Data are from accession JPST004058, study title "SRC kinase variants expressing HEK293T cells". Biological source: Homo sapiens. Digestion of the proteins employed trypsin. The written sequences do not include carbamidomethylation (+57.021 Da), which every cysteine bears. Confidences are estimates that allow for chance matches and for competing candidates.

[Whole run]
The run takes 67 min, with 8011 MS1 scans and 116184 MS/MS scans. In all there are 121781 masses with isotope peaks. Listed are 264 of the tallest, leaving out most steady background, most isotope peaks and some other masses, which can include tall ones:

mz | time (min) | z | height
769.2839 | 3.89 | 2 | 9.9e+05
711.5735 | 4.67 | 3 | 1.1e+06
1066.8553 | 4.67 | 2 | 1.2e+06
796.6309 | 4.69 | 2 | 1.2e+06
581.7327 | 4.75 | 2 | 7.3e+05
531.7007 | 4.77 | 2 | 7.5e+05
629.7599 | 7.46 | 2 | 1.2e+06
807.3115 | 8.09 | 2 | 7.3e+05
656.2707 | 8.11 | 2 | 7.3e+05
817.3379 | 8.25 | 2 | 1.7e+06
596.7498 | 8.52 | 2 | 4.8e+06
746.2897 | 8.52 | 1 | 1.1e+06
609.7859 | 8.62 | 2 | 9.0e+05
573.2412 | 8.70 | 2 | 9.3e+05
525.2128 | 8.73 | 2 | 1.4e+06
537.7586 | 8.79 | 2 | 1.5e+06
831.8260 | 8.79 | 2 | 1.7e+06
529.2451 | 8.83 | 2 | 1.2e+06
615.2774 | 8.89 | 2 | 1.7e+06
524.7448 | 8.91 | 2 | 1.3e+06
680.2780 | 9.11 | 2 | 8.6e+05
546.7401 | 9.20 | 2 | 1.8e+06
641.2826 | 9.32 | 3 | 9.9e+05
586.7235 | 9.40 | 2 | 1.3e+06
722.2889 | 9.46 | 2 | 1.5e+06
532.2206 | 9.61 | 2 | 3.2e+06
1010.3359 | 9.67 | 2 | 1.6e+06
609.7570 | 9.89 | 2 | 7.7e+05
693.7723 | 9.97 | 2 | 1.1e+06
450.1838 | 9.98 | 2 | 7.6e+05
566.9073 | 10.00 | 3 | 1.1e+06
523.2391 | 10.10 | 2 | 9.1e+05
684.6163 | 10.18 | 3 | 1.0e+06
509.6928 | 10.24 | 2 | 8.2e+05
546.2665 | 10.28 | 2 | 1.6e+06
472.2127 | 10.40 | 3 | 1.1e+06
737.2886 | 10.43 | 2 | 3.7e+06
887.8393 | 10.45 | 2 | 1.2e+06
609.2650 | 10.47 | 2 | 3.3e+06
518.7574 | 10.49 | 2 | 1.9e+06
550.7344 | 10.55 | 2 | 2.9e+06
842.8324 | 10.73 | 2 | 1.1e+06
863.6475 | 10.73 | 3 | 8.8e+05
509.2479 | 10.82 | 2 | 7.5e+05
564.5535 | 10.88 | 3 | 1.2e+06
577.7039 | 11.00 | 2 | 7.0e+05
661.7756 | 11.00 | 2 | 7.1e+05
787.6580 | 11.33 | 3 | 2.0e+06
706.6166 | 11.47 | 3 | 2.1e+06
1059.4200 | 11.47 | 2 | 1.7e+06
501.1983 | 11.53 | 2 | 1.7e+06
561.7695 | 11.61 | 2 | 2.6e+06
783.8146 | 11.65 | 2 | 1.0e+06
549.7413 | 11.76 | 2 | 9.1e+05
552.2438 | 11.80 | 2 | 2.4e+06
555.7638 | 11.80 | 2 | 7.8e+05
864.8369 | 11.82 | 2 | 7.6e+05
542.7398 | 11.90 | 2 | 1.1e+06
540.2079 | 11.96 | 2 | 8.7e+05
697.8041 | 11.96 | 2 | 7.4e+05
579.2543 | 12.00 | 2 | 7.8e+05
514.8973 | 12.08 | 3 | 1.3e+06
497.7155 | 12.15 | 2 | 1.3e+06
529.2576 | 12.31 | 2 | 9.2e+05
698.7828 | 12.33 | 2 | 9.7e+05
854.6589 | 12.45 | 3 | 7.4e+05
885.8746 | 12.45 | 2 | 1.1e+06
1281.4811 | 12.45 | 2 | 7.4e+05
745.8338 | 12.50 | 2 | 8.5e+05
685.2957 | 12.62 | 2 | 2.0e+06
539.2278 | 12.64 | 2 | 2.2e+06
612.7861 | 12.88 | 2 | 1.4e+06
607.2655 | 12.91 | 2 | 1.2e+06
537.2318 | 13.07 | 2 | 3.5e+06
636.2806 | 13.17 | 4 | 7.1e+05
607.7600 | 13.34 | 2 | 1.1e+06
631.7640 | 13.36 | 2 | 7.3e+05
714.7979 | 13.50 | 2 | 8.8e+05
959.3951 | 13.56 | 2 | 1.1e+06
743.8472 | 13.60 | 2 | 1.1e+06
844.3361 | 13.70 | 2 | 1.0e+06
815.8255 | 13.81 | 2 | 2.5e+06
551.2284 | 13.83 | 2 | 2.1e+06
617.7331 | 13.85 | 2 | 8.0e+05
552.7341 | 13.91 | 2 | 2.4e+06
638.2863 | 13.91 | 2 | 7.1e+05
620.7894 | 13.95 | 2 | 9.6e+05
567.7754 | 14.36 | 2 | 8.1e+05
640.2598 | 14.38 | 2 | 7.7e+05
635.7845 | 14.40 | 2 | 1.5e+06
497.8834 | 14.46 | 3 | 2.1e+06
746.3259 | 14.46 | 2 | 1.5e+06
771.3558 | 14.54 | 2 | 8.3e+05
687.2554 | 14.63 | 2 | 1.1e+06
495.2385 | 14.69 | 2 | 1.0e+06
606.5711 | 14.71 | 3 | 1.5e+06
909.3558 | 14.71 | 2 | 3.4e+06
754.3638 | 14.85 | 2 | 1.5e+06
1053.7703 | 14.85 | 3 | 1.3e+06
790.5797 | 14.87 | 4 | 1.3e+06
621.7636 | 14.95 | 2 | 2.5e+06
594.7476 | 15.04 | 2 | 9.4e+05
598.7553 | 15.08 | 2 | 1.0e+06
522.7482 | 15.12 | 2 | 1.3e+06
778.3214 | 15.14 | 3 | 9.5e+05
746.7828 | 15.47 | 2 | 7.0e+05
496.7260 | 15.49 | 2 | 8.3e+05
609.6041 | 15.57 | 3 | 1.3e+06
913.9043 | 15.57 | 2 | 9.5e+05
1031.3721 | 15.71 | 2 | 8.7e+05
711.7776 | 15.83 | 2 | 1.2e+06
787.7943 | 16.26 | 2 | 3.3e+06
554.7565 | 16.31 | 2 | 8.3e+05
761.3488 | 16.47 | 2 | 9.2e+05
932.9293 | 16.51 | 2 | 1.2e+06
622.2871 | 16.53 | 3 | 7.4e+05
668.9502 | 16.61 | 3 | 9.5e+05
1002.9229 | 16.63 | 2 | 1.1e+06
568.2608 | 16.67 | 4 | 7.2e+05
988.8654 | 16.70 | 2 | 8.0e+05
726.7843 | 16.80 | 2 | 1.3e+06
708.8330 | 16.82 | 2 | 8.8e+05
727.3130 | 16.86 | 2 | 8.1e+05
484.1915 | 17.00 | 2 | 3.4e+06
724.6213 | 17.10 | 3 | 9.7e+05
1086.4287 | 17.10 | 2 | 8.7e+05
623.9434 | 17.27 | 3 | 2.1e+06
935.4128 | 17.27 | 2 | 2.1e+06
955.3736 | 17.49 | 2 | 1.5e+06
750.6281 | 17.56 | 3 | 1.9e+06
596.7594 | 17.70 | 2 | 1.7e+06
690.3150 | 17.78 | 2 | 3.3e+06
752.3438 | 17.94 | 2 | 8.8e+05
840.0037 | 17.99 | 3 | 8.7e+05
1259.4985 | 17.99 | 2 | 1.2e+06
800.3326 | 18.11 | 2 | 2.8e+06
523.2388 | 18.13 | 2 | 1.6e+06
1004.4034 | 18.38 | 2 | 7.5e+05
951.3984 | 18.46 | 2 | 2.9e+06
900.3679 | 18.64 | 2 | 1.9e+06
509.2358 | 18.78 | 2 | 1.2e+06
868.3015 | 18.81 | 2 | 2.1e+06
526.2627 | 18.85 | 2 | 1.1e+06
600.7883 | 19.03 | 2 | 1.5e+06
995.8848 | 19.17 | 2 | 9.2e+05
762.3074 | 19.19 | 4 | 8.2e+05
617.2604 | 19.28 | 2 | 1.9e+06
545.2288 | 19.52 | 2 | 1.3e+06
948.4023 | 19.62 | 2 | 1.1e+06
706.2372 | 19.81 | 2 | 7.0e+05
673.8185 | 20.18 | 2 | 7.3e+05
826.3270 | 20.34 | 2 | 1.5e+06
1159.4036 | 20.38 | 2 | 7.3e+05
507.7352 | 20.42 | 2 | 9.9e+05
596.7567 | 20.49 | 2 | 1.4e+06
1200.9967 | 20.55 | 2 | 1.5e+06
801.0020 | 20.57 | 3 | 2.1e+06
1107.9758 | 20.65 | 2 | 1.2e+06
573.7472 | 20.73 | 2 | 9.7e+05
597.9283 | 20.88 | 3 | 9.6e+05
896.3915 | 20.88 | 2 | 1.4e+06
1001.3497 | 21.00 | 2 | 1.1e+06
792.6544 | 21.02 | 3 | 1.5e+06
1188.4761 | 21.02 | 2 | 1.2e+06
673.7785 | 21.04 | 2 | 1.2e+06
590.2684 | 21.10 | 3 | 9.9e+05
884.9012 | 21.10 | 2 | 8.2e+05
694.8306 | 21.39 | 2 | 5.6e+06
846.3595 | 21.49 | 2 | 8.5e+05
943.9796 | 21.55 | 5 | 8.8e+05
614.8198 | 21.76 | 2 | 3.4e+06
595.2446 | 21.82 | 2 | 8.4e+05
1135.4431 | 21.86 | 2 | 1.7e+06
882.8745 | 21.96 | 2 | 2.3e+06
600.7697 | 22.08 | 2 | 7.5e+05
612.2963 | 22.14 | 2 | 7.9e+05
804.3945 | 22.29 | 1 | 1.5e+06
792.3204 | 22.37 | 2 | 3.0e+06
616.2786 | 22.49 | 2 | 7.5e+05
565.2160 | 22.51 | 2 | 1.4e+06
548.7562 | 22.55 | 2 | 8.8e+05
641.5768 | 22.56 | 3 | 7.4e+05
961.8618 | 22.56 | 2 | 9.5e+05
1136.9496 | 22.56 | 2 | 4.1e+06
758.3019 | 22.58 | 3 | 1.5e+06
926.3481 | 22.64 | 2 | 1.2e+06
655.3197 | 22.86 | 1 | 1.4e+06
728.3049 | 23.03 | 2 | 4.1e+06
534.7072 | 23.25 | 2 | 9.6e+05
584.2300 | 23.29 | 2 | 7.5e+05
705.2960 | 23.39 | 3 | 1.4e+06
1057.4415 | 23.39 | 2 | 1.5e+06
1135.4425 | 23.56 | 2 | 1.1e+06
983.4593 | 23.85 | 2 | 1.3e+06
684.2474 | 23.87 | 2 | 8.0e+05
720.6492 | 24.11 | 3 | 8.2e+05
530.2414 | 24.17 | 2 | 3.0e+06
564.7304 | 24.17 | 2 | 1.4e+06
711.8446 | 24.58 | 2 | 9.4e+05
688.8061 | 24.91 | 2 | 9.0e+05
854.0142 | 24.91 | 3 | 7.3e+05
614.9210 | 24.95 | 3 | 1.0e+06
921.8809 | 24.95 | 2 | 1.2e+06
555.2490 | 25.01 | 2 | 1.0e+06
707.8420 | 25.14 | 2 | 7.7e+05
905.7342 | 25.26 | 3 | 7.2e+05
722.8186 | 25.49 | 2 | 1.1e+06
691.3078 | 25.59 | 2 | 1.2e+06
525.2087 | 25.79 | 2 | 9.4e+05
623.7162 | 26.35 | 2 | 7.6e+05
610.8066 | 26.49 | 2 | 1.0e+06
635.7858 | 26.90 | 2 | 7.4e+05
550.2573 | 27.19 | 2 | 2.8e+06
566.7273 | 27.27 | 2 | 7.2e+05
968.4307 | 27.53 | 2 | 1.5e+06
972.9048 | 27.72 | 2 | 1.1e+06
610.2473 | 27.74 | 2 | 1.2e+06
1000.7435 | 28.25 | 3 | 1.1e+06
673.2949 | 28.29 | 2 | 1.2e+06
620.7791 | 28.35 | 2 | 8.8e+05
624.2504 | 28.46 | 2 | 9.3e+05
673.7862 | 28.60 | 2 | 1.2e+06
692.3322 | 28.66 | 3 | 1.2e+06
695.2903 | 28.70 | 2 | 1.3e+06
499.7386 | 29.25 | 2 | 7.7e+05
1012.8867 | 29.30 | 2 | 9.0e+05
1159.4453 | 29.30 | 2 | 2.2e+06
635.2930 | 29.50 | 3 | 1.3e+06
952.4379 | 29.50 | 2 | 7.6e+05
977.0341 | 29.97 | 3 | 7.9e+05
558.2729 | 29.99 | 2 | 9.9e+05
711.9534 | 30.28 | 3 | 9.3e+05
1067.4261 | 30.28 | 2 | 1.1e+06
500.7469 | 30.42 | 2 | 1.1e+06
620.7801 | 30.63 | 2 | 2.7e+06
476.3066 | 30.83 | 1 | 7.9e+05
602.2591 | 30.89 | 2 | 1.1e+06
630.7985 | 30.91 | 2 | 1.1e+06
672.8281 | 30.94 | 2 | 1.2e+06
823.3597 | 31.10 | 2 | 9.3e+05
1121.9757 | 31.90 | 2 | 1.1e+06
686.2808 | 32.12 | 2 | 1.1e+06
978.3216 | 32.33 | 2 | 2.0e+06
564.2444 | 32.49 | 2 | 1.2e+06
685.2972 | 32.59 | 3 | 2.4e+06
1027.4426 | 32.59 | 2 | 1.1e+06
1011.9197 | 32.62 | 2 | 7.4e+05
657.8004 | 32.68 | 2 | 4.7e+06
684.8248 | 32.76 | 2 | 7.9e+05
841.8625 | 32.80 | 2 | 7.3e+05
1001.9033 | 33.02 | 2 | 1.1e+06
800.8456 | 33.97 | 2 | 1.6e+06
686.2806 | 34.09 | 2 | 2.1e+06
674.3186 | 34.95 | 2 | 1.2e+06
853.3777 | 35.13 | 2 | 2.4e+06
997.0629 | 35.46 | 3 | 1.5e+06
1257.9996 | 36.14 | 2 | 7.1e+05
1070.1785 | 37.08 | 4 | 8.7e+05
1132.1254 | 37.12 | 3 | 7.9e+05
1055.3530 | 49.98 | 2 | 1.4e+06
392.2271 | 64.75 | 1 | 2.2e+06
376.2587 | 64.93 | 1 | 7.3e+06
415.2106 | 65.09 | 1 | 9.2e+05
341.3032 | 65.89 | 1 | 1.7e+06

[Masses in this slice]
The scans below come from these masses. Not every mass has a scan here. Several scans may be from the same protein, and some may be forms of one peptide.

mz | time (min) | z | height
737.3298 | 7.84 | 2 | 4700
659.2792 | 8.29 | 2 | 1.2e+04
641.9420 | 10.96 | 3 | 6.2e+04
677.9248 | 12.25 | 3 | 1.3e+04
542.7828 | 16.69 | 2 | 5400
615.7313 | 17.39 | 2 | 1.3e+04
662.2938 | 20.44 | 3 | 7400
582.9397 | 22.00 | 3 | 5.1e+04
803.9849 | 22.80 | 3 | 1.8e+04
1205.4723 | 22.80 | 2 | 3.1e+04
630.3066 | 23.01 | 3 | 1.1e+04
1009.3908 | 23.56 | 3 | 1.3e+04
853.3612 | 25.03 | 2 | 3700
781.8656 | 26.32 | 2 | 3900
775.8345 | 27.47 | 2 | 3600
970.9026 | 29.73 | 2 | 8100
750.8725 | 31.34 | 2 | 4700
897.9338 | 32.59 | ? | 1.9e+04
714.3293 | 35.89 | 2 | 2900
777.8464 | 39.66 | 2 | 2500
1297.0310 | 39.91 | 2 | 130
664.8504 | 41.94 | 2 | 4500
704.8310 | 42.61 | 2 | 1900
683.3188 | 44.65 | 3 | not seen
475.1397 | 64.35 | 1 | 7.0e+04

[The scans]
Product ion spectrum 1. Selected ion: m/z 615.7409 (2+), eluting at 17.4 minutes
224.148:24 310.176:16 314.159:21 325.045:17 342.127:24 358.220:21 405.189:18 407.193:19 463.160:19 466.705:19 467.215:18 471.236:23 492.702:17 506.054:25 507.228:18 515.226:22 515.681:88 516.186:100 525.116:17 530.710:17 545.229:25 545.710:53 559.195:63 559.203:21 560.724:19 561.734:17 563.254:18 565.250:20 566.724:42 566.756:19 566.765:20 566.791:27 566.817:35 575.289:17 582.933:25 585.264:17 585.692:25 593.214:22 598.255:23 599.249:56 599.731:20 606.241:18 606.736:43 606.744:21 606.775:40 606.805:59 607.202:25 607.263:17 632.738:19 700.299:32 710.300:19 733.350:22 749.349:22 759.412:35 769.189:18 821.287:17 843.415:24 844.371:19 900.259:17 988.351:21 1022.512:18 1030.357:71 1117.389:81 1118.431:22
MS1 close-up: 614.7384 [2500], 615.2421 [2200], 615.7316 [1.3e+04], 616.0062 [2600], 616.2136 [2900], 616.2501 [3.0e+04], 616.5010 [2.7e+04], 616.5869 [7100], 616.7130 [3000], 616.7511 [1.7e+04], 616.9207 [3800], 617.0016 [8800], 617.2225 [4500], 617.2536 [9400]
Peaks accounted for: 310.176 is y2, 599.249 is y4, 700.299 is y5, 1030.357 is y7, 515.681 is y7++, 1117.389 is y8, 559.203 is y8++, 463.160 is y6-H2O++, 566.756 is precursor-H3PO4++, 606.736 is precursor-H2O++, 516.186 is y7++ 13C
Peptide: LSSY[+79.9663]TECYK (prob. 95%)
From: MAP7 domain-containing protein 3 (MAP7D3, Q8IWC1)

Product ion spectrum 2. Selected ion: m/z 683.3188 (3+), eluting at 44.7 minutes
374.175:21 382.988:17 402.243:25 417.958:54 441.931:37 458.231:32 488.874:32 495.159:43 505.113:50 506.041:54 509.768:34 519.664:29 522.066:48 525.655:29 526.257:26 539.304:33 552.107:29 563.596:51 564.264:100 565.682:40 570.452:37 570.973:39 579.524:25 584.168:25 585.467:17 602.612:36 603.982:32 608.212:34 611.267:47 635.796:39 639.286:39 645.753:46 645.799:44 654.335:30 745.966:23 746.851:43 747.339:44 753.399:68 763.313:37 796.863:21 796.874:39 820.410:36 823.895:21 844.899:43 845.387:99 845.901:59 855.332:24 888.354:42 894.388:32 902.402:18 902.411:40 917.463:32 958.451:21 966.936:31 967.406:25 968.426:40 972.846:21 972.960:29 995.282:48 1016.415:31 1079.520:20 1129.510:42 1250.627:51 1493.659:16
Peaks accounted for: 402.243 is y3, 539.304 is y4, 654.335 is y5, 753.399 is y6, 1079.520 is y8, 844.899 is y13++, 563.596 is y13+++, 902.411 is y14++, 966.936 is y15++, 967.406 is b8
Peptide: IEDPVY[+79.9663]GIYYVDHINR picked at isotope +2 (prob. 85%)
From: Membrane-associated guanylate kinase, WW and PDZ domain-containing protein 1 (MAGI1, Q96QZ7)

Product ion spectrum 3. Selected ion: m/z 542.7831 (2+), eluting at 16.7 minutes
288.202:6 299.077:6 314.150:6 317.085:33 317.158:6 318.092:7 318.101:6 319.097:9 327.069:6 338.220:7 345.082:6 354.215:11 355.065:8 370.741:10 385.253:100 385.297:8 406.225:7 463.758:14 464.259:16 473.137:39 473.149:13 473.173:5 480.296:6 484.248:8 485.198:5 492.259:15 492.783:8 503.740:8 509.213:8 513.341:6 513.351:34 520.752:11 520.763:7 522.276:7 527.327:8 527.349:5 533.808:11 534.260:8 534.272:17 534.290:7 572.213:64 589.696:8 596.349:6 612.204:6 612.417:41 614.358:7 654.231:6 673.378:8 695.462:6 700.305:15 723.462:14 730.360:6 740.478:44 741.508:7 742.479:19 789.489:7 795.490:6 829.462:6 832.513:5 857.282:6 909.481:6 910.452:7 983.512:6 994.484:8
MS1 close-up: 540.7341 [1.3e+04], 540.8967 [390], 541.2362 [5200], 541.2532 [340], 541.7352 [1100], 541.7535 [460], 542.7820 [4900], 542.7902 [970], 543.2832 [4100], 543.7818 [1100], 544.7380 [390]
Peaks accounted for: 288.202 is y2, 385.253 is y3, 513.351 is y4, 612.417 is y5, 740.478 is y6, 370.741 is y6++, 983.512 is y7, 492.259 is y7++, 345.082 is b2, 473.137 is b3, 572.213 is b4, 700.305 is b5, 910.452 is b7, 723.462 is y6-NH3, 327.069 is b2-H2O, 317.085 is a2, 534.272 is precursor-NH3++
Peptide: TY[+79.9663]QVKPIR (prob. 99%)
From: Methionine aminopeptidase 2 (METAP2, P50579)

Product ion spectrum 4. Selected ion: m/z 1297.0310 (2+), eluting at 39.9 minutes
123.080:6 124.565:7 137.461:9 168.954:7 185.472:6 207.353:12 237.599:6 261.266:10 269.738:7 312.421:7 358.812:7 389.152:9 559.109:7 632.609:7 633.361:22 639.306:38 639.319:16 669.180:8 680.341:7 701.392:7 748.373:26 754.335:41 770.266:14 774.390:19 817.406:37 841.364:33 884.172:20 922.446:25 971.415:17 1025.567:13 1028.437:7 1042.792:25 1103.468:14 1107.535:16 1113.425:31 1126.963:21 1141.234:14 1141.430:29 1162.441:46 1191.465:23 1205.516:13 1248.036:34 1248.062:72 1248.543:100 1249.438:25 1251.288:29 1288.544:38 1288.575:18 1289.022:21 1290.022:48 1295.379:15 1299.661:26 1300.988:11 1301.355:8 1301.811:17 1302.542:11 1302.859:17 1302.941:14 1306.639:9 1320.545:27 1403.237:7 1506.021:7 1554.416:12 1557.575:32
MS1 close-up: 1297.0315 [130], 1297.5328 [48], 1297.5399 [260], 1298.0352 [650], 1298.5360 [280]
Peaks accounted for: 639.306 is y5, 754.335 is y6, 841.364 is y7, 1557.575 is y13, 1141.430 is y20++, 633.361 is b6, 748.373 is b7, 922.446 is b9, 1107.535 is b11, 971.415 is y8-NH3, 817.406 is b8-H2O, 1248.036 is precursor-H3PO4++, 1288.544 is precursor-NH3++
Peptide: LVVGTYDSSNASDS[+79.9663]EFSDFETSR (prob. 75%); LVVGTYDSSNAS[+79.9663]DSEFSDFETSR (prob. 10%)
Localization is not certain.
From: Coiled-coil domain-containing protein 8 (CCDC8, Q9H0W5)

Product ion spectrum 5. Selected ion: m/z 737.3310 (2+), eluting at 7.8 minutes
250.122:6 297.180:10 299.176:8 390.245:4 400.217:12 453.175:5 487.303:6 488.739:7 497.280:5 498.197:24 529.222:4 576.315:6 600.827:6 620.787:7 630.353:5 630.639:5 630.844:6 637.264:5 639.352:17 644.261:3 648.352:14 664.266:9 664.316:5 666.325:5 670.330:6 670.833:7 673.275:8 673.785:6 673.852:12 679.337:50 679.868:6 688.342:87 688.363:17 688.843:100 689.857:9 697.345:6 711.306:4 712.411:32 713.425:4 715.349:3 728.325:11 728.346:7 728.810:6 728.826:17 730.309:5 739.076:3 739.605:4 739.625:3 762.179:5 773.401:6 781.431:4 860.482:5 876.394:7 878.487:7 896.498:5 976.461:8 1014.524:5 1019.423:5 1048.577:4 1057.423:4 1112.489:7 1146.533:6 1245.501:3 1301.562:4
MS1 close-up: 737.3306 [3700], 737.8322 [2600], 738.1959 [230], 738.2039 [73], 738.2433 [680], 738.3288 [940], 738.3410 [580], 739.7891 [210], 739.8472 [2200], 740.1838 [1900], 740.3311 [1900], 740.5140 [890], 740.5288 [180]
Peaks accounted for: 390.245 is y3, 487.303 is y4, 712.411 is y6, 976.461 is y8, 488.739 is y8++, 673.275 is y11++, 498.197 is b4, 781.431 is y7-H3PO4, 878.487 is y8-H3PO4, 1146.533 is y10-H3PO4, 299.176 is b3-H3PO4, 400.217 is b4-H3PO4, 497.280 is b5-H3PO4, 664.266 is b6-H3PO4, 688.342 is precursor-H3PO4++, 728.325 is precursor-H2O++, 728.810 is precursor-NH3++, 688.843 is precursor-H3PO4++ 13C, 728.826 is precursor-H2O++ 13C
Peptide: KTS[+79.9663]TPS[+79.9663]PQPSKR (prob. 45%); KTST[+79.9663]PS[+79.9663]PQPSKR (prob. 40%); KT[+79.9663]STPS[+79.9663]PQPSKR (prob. 15%)
Localization is not certain.
From: Structural maintenance of chromosomes protein 5 (SMC5, Q8IY18)

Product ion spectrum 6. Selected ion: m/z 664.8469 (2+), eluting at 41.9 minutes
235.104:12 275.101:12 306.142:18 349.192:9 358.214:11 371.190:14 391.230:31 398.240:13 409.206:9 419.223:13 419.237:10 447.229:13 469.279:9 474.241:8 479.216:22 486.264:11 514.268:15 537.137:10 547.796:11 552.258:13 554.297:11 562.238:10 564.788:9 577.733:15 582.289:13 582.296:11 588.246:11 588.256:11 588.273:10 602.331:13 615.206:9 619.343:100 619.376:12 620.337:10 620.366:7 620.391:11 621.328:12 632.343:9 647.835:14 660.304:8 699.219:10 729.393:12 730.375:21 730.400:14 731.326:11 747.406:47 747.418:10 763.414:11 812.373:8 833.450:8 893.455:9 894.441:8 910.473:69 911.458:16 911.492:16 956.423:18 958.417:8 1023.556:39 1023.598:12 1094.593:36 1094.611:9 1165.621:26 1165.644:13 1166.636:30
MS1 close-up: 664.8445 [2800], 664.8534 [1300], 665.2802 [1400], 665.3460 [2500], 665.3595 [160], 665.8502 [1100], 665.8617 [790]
Peaks accounted for: 409.206 is y3, 619.343 is y5, 747.406 is y6, 910.473 is y7, 1023.556 is y8, 1094.593 is y9, 547.796 is y9++, 1165.621 is y10, 235.104 is b2, 306.142 is b3, 419.223 is b4, 582.289 is b5, 729.393 is y6-H2O, 730.375 is y6-NH3, 893.455 is y7-NH3, 447.229 is y7-NH3++, 391.230 is a4, 554.297 is a5, 358.214 is PLF internal
Peptide: YAALYQPLFDK (prob. 99%)
From: Nucleosome assembly protein 1-like 4 (NAP1L4, Q99733)

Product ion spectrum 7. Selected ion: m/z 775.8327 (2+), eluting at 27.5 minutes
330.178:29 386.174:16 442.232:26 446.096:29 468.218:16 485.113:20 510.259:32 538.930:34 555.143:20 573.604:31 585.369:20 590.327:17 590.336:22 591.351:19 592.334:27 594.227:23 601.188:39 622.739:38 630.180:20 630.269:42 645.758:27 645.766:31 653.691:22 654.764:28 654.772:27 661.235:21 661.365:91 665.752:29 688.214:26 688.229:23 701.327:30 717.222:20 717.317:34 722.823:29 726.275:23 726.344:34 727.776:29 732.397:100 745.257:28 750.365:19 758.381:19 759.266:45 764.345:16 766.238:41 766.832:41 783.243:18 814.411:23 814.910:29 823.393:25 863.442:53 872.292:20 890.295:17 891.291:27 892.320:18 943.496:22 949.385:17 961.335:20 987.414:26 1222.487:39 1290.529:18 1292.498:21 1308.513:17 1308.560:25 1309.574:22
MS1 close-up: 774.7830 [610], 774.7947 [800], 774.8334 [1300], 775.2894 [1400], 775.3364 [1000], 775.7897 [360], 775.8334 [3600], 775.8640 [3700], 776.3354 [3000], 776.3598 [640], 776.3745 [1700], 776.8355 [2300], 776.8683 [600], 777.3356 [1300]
Peaks accounted for: 590.327 is y5, 661.365 is y6, 732.397 is y7, 863.442 is y8, 1308.513 is y11, 654.772 is y11++, 688.229 is b5, 890.295 is b7, 961.335 is b8, 1290.529 is y11-H2O, 645.766 is y11-H2O++, 872.292 is b7-H2O, 766.832 is precursor-H2O++, 446.096 is SDY[+79.9663] internal
Peptide: LESDY[+79.9663]MAASSQLR (prob. 90%)
From: Structural maintenance of chromosomes protein 5 (SMC5, Q8IY18)

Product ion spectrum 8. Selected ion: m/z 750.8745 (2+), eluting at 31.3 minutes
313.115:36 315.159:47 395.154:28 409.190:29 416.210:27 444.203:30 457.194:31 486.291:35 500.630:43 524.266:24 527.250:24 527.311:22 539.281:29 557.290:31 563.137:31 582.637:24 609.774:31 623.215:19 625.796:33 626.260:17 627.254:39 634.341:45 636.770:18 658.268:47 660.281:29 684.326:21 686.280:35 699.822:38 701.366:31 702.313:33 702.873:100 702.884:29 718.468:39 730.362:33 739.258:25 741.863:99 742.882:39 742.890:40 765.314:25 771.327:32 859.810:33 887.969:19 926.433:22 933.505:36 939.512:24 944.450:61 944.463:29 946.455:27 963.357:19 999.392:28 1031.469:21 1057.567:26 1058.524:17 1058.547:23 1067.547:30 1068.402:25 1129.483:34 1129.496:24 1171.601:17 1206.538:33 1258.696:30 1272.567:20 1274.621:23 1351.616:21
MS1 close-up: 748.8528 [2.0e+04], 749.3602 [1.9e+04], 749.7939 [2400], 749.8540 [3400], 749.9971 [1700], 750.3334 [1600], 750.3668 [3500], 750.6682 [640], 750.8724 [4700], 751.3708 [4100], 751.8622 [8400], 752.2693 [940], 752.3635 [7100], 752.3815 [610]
Peaks accounted for: 944.450 is y7, 444.203 is b4, 557.290 is b5, 1129.483 is b9, 926.433 is y7-H2O, 313.115 is b3-H2O, 539.281 is b5-H2O, 741.863 is precursor-H2O++
Peptide: ENSLLY[+79.9663]SEIPKK (prob. 90%)
From: Dipeptidyl peptidase 9 (DPP9, Q86TI2)

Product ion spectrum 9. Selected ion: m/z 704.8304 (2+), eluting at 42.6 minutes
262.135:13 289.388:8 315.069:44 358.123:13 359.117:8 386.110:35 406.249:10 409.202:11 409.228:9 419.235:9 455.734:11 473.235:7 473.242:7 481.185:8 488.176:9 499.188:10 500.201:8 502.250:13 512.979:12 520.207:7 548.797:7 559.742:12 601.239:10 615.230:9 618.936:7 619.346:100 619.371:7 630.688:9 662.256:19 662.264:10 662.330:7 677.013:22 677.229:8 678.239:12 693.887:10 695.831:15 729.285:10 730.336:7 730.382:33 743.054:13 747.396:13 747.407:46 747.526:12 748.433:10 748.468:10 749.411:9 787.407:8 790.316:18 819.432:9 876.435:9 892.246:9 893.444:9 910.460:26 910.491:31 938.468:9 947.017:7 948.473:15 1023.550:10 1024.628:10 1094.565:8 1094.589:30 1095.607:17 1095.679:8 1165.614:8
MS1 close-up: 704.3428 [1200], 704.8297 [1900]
Compared with scan 6, this peptide measures about 79.97 Da heavier. The peaks in common include scan 6's y3, y5, y6, y7, y8, y9 and y10. Moved by the same mass: scan 6's b2 to 315.069, b3 to 386.110, b4 to 499.188, b5 to 662.256.
Peaks accounted for: 262.135 is y2, 409.202 is y3, 619.346 is y5, 747.407 is y6, 910.460 is y7, 455.734 is y7++, 1023.550 is y8, 1094.589 is y9, 1165.614 is y10, 315.069 is b2, 386.110 is b3, 499.188 is b4, 662.256 is b5, 790.316 is b6, 730.382 is y6-NH3, 893.444 is y7-NH3, 481.185 is b4-H2O, 358.123 is a3, 695.831 is precursor-H2O++, 473.235 is PLFD internal
Peptide: Y[+79.9663]AALYQPLFDK (prob. 99%)
From: Nucleosome assembly protein 1-like 4 (NAP1L4, Q99733)

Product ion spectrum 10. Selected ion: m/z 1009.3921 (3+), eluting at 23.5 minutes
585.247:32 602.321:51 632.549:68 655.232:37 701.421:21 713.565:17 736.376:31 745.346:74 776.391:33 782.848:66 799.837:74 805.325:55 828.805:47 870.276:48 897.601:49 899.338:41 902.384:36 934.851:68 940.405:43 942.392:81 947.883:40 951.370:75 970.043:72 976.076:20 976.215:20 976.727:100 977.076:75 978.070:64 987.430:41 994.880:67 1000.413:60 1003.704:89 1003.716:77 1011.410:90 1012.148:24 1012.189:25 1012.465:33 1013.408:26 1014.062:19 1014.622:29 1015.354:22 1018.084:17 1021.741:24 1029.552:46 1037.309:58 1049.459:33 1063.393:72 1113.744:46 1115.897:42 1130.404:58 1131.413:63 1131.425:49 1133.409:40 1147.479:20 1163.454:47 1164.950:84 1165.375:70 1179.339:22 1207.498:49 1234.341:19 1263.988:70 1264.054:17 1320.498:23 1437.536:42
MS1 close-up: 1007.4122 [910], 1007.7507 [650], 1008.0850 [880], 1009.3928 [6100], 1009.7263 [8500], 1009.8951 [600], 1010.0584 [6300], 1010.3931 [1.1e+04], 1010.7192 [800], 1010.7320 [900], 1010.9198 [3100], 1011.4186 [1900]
Peaks accounted for: none made
Peptide: no reliable match

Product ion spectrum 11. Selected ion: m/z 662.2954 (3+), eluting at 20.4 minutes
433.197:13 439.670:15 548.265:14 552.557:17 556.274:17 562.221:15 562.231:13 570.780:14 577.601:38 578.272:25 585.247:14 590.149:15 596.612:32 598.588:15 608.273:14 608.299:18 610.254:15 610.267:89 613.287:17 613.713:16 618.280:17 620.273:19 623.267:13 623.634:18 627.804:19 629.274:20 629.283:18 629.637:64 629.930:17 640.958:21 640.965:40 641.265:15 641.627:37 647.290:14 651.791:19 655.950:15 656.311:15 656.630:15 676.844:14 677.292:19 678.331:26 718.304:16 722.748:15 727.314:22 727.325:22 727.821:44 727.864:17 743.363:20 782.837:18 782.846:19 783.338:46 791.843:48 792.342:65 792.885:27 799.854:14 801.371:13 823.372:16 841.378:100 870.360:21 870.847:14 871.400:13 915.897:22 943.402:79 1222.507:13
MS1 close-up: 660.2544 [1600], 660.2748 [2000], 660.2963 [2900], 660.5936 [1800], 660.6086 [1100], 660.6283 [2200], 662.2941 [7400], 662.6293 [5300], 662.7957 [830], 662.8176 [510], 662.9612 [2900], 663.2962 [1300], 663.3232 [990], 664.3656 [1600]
Peaks accounted for: 727.314 is y12++, 791.843 is y13++, 841.378 is y14++, 610.267 is y15+++, 943.402 is y16++, 629.274 is y16+++, 870.360 is b15++, 570.780 is y10-H3PO4++, 627.804 is y11-H3PO4++, 678.331 is y12-H3PO4++, 718.304 is y12-H2O++, 782.837 is y13-H2O++, 783.338 is y13-NH3++, 608.273 is b11-H3PO4++, 629.637 is precursor-H3PO4+++, 640.965 is precursor-CH4SO+++, 656.630 is precursor-NH3+++, 792.342 is y13++ 13C
Peptide: VGM[+15.9949]VETNS[+79.9663]QDRPVDDVK (prob. 95%)
From: Peptidyl-prolyl cis-trans isomerase-like 1 (PPIL1, Q9Y3C6)

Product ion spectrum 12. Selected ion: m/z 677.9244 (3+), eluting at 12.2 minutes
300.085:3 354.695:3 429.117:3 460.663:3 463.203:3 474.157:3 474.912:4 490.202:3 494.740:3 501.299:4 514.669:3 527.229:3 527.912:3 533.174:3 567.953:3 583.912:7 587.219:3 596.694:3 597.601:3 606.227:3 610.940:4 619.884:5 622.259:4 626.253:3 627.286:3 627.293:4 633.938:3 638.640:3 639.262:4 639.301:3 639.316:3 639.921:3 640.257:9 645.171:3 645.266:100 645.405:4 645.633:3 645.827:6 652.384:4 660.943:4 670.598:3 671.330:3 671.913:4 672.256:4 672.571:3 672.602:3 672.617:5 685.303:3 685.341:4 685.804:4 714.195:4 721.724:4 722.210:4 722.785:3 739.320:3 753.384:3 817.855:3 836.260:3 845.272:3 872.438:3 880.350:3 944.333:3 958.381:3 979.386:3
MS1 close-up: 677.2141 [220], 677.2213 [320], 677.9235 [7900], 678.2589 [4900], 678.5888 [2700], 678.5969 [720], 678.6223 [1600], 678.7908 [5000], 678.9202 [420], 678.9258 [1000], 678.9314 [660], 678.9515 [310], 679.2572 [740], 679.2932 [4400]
Peaks accounted for: 501.299 is y5, 872.438 is y9, 627.293 is y12++, 817.855 is y15++, 583.912 is y16+++, 622.259 is y17+++, 645.171 is b10++, 845.272 is b15++, 300.085 is b3-H3PO4, 429.117 is b4-H3PO4, 474.157 is b8-H3PO4++, 721.724 is b12-H2O++, 722.210 is b12-NH3++, 836.260 is b15-H2O++, 645.266 is precursor-H3PO4+++, 671.913 is precursor-H2O+++, 672.256 is precursor-NH3+++
Peptide: S[+79.9663]DDEHDEHDENGATGPVK (prob. 65%)
From: Lupus La protein (SSB, P05455), if the peptide is right

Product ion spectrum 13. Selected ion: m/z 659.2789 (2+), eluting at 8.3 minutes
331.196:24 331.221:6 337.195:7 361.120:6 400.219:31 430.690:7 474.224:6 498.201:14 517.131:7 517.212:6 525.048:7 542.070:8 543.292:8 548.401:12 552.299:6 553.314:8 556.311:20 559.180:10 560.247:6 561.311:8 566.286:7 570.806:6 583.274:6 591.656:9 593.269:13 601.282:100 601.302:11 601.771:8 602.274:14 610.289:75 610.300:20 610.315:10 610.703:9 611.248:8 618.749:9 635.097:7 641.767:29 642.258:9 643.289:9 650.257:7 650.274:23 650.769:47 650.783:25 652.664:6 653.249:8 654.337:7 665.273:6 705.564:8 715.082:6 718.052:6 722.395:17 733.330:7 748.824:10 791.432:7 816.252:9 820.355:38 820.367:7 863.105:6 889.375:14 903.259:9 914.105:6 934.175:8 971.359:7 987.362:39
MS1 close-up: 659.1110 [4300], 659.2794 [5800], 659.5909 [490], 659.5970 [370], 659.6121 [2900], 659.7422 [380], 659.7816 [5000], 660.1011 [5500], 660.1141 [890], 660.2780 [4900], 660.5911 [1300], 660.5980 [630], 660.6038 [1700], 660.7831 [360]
Peaks accounted for: 331.196 is y3, 556.311 is y5, 820.355 is y7, 498.201 is b4, 987.362 is b8, 722.395 is y7-H3PO4, 400.219 is b4-H3PO4, 889.375 is b8-H3PO4, 610.289 is precursor-H3PO4++, 650.274 is precursor-H2O++, 650.769 is precursor-NH3++
Peptide: KT[+79.9663]STPS[+79.9663]PQPSK (prob. 40%); KTS[+79.9663]TPS[+79.9663]PQPSK (prob. 25%); KTST[+79.9663]PS[+79.9663]PQPSK (prob. 25%)
Localization is not certain.
From: Structural maintenance of chromosomes protein 5 (SMC5, Q8IY18)

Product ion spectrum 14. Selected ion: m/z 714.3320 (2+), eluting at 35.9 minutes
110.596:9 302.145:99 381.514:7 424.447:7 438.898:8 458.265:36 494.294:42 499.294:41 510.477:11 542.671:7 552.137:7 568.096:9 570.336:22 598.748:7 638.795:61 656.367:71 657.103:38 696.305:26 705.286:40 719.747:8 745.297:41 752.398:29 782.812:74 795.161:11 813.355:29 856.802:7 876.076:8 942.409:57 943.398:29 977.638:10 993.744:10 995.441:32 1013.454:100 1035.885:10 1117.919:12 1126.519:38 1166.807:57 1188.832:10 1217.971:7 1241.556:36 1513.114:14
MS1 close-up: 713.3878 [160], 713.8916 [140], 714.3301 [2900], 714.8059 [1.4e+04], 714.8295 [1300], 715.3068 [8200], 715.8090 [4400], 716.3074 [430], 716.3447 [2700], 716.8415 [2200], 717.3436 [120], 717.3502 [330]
Peaks accounted for: 499.294 is y4, 570.336 is y5, 813.355 is y6, 942.409 is y7, 1013.454 is y8, 1126.519 is y9, 1241.556 is y10, 995.441 is y8-H2O
Peptide: SVDLAEY[+79.9663]APNLR (prob. 99%)
From: Liprin-beta-1 (PPFIBP1, Q86W92) (or a close relative)

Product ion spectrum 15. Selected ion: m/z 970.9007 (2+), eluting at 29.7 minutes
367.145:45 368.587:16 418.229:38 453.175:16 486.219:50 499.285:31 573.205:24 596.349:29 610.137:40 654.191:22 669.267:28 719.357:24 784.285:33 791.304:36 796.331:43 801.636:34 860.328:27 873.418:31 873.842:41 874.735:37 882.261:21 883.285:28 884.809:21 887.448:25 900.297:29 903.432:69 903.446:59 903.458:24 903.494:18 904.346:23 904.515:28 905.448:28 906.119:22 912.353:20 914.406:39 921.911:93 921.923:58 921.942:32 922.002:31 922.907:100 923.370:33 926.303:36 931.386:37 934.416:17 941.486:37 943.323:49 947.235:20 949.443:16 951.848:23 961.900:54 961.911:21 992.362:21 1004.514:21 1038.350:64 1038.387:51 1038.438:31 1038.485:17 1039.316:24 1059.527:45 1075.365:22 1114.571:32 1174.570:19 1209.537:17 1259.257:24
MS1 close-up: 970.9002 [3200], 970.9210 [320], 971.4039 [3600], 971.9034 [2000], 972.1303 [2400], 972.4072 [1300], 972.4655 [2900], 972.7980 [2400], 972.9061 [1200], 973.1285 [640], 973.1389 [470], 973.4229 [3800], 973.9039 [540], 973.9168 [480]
Peaks accounted for: 418.229 is y4, 719.357 is y7, 903.446 is y9, 1059.527 is y11, 1174.570 is y12, 882.261 is b7, 1038.350 is b9, 499.285 is y5-H2O, 669.267 is b6-H3PO4, 784.285 is b7-H3PO4, 921.911 is precursor-H3PO4++, 961.900 is precursor-H2O++, 486.219 is PSDSV internal
Peptide: [+42.0106]-ADHS[+79.9663]FSDGVPSDSVEAAK (prob. 50%); [+42.0106]-ADHSFS[+79.9663]DGVPSDSVEAAK (prob. 40%)
Localization is not certain.
From: Nucleosome assembly protein 1-like 4 (NAP1L4, Q99733)

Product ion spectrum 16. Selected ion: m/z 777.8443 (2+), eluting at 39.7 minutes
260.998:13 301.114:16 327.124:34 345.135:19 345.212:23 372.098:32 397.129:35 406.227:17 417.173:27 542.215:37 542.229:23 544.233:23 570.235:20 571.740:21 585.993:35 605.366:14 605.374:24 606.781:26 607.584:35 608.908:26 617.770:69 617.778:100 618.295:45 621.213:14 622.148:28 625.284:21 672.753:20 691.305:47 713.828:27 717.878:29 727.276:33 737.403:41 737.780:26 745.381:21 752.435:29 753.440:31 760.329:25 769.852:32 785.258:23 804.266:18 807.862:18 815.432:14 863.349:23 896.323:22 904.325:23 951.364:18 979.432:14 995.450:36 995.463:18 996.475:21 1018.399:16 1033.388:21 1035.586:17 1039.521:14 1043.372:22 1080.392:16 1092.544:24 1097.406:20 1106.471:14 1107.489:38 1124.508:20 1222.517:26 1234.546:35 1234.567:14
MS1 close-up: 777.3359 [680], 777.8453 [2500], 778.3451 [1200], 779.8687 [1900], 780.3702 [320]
Peaks accounted for: 345.212 is y3, 605.366 is y5, 752.435 is y6, 995.463 is y7, 345.135 is b3, 1097.406 is b8, 542.215 is b5-H2O, 785.258 is b6-H2O
Peptide: ENTSQY[+79.9663]FFITPK (prob. 85%)
From: Structural maintenance of chromosomes protein 5 (SMC5, Q8IY18)

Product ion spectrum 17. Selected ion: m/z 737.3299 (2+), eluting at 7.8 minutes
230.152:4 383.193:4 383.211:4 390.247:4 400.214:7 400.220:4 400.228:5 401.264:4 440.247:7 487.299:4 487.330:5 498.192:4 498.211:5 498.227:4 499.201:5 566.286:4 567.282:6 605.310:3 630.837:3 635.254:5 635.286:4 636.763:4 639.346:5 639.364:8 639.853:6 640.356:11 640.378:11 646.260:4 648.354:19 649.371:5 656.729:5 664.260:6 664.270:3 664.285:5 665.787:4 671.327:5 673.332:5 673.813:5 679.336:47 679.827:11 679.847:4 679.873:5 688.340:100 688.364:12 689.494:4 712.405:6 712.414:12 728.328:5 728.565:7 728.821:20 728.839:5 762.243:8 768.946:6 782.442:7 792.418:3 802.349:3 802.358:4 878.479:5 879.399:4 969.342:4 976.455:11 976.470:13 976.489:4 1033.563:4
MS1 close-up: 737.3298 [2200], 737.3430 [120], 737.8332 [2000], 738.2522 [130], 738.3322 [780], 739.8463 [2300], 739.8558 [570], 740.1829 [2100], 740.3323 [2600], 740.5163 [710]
Peaks accounted for: 390.247 is y3, 487.299 is y4, 712.414 is y6, 879.399 is y7, 976.455 is y8, 230.152 is b2, 498.192 is b4, 762.243 is b6, 878.479 is y8-H3PO4, 400.220 is b4-H3PO4, 664.270 is b6-H3PO4, 969.342 is b8-H2O, 688.340 is precursor-H3PO4++, 728.328 is precursor-H2O++, 728.821 is precursor-NH3++
Peptide: KTS[+79.9663]TPS[+79.9663]PQPSKR (prob. 40%); KTST[+79.9663]PS[+79.9663]PQPSKR (prob. 35%); KT[+79.9663]STPS[+79.9663]PQPSKR (prob. 25%)
Localization is not certain.
From: Structural maintenance of chromosomes protein 5 (SMC5, Q8IY18)

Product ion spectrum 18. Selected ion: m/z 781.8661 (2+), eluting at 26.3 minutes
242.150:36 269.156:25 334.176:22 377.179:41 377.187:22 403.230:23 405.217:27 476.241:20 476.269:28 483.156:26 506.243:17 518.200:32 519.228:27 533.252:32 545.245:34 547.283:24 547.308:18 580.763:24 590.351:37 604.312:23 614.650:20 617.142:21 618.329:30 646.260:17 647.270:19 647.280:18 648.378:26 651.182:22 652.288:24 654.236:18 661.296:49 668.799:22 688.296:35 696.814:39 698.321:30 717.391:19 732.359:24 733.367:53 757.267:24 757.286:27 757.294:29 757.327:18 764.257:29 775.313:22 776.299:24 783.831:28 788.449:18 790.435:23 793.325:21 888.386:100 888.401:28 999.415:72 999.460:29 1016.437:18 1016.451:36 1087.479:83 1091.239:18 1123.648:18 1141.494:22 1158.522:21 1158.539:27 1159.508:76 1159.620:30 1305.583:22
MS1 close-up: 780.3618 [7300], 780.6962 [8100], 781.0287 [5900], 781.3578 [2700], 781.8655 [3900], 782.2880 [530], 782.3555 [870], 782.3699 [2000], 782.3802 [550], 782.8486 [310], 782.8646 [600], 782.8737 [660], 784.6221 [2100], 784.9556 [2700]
Peaks accounted for: 518.200 is y3, 646.260 is y4, 775.313 is y5, 888.386 is y6, 1016.451 is y7, 1087.479 is y8, 1158.522 is y9, 661.296 is y10++, 696.814 is y11++, 242.150 is b3, 405.217 is b4, 547.283 is b6, 757.294 is y5-H2O, 999.415 is y7-NH3, 1141.494 is y9-NH3, 652.288 is y10-H2O++, 688.296 is y11-NH3++, 377.179 is AAYA internal
Peptide: VAAYAAQLEQY[+79.9663]QK (prob. 99%)
From: Beta-soluble NSF attachment protein (NAPB, Q9H115)

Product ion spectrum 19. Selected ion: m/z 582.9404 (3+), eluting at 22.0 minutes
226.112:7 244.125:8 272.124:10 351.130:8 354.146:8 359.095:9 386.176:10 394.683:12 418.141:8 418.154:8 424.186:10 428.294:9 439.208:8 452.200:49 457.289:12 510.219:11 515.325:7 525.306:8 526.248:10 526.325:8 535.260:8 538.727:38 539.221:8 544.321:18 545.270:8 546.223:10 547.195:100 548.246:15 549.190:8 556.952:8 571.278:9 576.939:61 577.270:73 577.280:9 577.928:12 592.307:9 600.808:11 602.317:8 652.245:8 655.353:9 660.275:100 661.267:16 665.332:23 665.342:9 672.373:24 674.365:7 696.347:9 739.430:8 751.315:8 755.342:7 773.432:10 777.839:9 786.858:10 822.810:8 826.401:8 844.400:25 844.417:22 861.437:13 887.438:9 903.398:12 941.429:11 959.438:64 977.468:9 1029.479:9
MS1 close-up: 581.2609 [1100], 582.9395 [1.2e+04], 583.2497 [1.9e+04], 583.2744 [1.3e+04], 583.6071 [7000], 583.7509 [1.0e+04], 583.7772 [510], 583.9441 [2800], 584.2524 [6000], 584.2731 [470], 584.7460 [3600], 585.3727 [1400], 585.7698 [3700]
Peaks accounted for: 418.154 is y2, 547.195 is y3, 660.275 is y4, 394.683 is y5++, 903.398 is y6, 452.200 is y6++, 672.373 is b6, 844.417 is b8, 959.438 is b9, 600.808 is b11++, 665.332 is b12++, 786.858 is b13++, 386.176 is y5-NH3++, 525.306 is b5-H2O, 655.353 is b6-NH3, 826.401 is b8-H2O, 941.429 is b9-H2O, 535.260 is b10-H2O++, 592.307 is b11-NH3++, 777.839 is b13-H2O++, 576.939 is precursor-H2O+++, 577.270 is precursor-NH3+++
Peptide: RVSISEGDDKIEY[+79.9663]R (prob. 99%)
From: rRNA 2'-O-methyltransferase fibrillarin (FBL, P22087)

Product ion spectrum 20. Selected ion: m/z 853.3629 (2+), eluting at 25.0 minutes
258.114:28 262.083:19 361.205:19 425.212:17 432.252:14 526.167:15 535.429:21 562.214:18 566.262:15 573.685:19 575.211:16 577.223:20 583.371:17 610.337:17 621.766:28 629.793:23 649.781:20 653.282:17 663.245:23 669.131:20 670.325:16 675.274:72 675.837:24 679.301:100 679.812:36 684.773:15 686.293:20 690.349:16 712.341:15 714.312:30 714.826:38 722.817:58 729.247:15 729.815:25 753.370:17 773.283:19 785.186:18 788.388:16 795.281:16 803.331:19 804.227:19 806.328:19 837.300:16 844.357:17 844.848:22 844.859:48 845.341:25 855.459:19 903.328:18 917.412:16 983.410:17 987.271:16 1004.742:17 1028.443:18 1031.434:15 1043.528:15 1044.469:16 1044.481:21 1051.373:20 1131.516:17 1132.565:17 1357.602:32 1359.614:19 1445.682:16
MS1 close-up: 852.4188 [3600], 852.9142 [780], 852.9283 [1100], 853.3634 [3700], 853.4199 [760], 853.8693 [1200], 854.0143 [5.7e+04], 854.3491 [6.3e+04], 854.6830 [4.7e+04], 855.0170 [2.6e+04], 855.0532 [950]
Peaks accounted for: 432.252 is y4, 675.274 is y5, 1044.481 is y8, 1131.516 is y9, 566.262 is y9++, 1357.602 is y11, 679.301 is y11++, 722.817 is y12++, 262.083 is b2, 575.211 is b5, 1031.434 is b9, 621.766 is y10-H2O++, 714.312 is y12-NH3++, 773.283 is b7-NH3, 844.357 is precursor-H2O++, 844.848 is precursor-NH3++
Peptide: TCSPESQQIY[+79.9663]GDIK (prob. 90%)
From: FLYWCH-type zinc finger-containing protein 1 (FLYWCH1, Q4VC44)

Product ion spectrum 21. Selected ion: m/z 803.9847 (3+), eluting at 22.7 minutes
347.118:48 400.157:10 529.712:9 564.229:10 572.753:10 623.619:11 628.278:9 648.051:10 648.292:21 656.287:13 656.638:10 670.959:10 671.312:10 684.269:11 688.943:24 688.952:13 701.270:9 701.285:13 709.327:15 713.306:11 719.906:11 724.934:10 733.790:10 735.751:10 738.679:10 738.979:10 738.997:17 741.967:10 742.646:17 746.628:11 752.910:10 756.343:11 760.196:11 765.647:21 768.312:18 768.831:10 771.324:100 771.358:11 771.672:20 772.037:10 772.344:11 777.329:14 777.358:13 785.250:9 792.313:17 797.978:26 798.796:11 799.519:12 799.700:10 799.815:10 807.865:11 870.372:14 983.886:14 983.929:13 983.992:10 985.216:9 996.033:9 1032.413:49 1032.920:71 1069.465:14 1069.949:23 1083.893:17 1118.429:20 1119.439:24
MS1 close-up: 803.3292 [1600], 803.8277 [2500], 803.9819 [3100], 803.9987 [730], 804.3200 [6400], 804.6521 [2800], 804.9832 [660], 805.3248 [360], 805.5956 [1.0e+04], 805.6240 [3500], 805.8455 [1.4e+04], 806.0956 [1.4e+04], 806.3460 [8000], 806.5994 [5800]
Peaks accounted for: 648.292 is y6, 777.329 is y7, 798.796 is y13++, 983.886 is y16++, 1032.413 is y17++, 347.118 is b4, 701.270 is b7, 1118.429 is b20++, 870.372 is y15-H3PO4++, 1069.465 is y19-H3PO4++, 628.278 is b12-H3PO4++, 768.312 is b14-H3PO4++, 771.324 is precursor-H3PO4+++, 797.978 is precursor-H2O+++, 1032.920 is y17++ 13C
Peptide: SSGDPEQIKEDS[+79.9663]LS[+79.9663]EESADAR (prob. 99%)
From: Serine/threonine-protein kinase RIO2 (RIOK2, Q9BVS4)

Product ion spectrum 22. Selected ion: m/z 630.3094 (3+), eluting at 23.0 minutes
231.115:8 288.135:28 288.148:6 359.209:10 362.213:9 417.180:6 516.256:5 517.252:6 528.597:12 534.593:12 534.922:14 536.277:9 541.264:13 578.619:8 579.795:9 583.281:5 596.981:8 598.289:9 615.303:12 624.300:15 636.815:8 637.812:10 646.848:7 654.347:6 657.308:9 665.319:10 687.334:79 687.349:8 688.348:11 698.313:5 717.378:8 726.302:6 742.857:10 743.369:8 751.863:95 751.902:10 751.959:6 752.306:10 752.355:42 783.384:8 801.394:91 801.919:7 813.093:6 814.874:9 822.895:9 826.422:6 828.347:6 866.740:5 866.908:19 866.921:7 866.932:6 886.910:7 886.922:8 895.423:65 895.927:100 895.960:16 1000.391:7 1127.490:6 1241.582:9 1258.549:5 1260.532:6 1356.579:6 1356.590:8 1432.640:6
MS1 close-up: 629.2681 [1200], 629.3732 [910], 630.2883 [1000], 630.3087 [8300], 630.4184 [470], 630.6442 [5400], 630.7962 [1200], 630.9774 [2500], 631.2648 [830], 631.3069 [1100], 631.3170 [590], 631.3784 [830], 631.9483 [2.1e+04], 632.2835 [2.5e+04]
Peaks accounted for: 536.277 is y9++, 579.795 is y10++, 636.815 is y11++, 687.334 is y12++, 751.863 is y13++, 801.394 is y14++, 866.908 is y15++, 895.423 is y16++, 288.135 is b3, 516.256 is b5, 654.347 is y6-H2O, 742.857 is y13-H2O++, 886.910 is y16-NH3++, 624.300 is precursor-H2O+++, 231.115 is MV internal, 417.180 is GMVE internal, 895.927 is y16++ 13C
Peptide: VGMVETNSQDRPVDDVK (prob. 99%)
From: Peptidyl-prolyl cis-trans isomerase-like 1 (PPIL1, Q9Y3C6)

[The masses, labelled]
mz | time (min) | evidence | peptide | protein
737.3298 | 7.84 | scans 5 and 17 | KTS[+79.9663]TPS[+79.9663]PQPSKR (site uncertain) | SMC5
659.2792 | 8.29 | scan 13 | KT[+79.9663]STPS[+79.9663]PQPSK (site uncertain) | SMC5
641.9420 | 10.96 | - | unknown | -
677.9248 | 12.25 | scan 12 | S[+79.9663]DDEHDEHDENGATGPVK (uncertain) | SSB, if the peptide is right
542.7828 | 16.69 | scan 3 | TY[+79.9663]QVKPIR | METAP2
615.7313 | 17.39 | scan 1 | LSSY[+79.9663]TECYK | MAP7D3
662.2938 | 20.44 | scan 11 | VGM[+15.9949]VETNS[+79.9663]QDRPVDDVK | PPIL1
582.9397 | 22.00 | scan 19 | RVSISEGDDKIEY[+79.9663]R | FBL
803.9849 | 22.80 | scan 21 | SSGDPEQIKEDS[+79.9663]LS[+79.9663]EESADAR | RIOK2
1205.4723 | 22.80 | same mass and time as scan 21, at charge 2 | SSGDPEQIKEDS[+79.9663]LS[+79.9663]EESADAR | RIOK2
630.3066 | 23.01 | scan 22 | VGMVETNSQDRPVDDVK | PPIL1
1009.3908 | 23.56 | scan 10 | unknown | -
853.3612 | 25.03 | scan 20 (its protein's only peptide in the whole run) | TCSPESQQIY[+79.9663]GDIK | FLYWCH1 (rests on one peptide)
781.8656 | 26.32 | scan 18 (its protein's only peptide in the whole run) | VAAYAAQLEQY[+79.9663]QK | NAPB (rests on one peptide)
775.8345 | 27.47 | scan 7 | LESDY[+79.9663]MAASSQLR | SMC5
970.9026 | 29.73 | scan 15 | [+42.0106]-ADHS[+79.9663]FSDGVPSDSVEAAK (site uncertain) | NAP1L4
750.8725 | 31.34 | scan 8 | ENSLLY[+79.9663]SEIPKK | DPP9
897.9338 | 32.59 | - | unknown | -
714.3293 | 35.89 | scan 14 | SVDLAEY[+79.9663]APNLR | PPFIBP1 (or a close relative)
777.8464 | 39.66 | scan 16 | ENTSQY[+79.9663]FFITPK | SMC5
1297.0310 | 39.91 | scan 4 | LVVGTYDSSNASDS[+79.9663]EFSDFETSR (site uncertain) | CCDC8
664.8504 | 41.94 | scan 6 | YAALYQPLFDK | NAP1L4
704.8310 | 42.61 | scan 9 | Y[+79.9663]AALYQPLFDK | NAP1L4
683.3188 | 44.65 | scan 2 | IEDPVY[+79.9663]GIYYVDHINR picked at isotope +2 | MAGI1
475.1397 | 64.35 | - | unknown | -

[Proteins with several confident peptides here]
- Scans 5, 7, 13, 16 and 17: 4 peptides of Structural maintenance of chromosomes protein 5 (SMC5, Q8IY18). These scans cover residues 7-18, 784-796 and 1044-1055 of its 1101 residues.
- Scans 6, 9 and 15: 2 peptides of Nucleosome assembly protein 1-like 4 (NAP1L4, Q99733). These scans cover residues 2-19 and 95-105 of its 375 residues.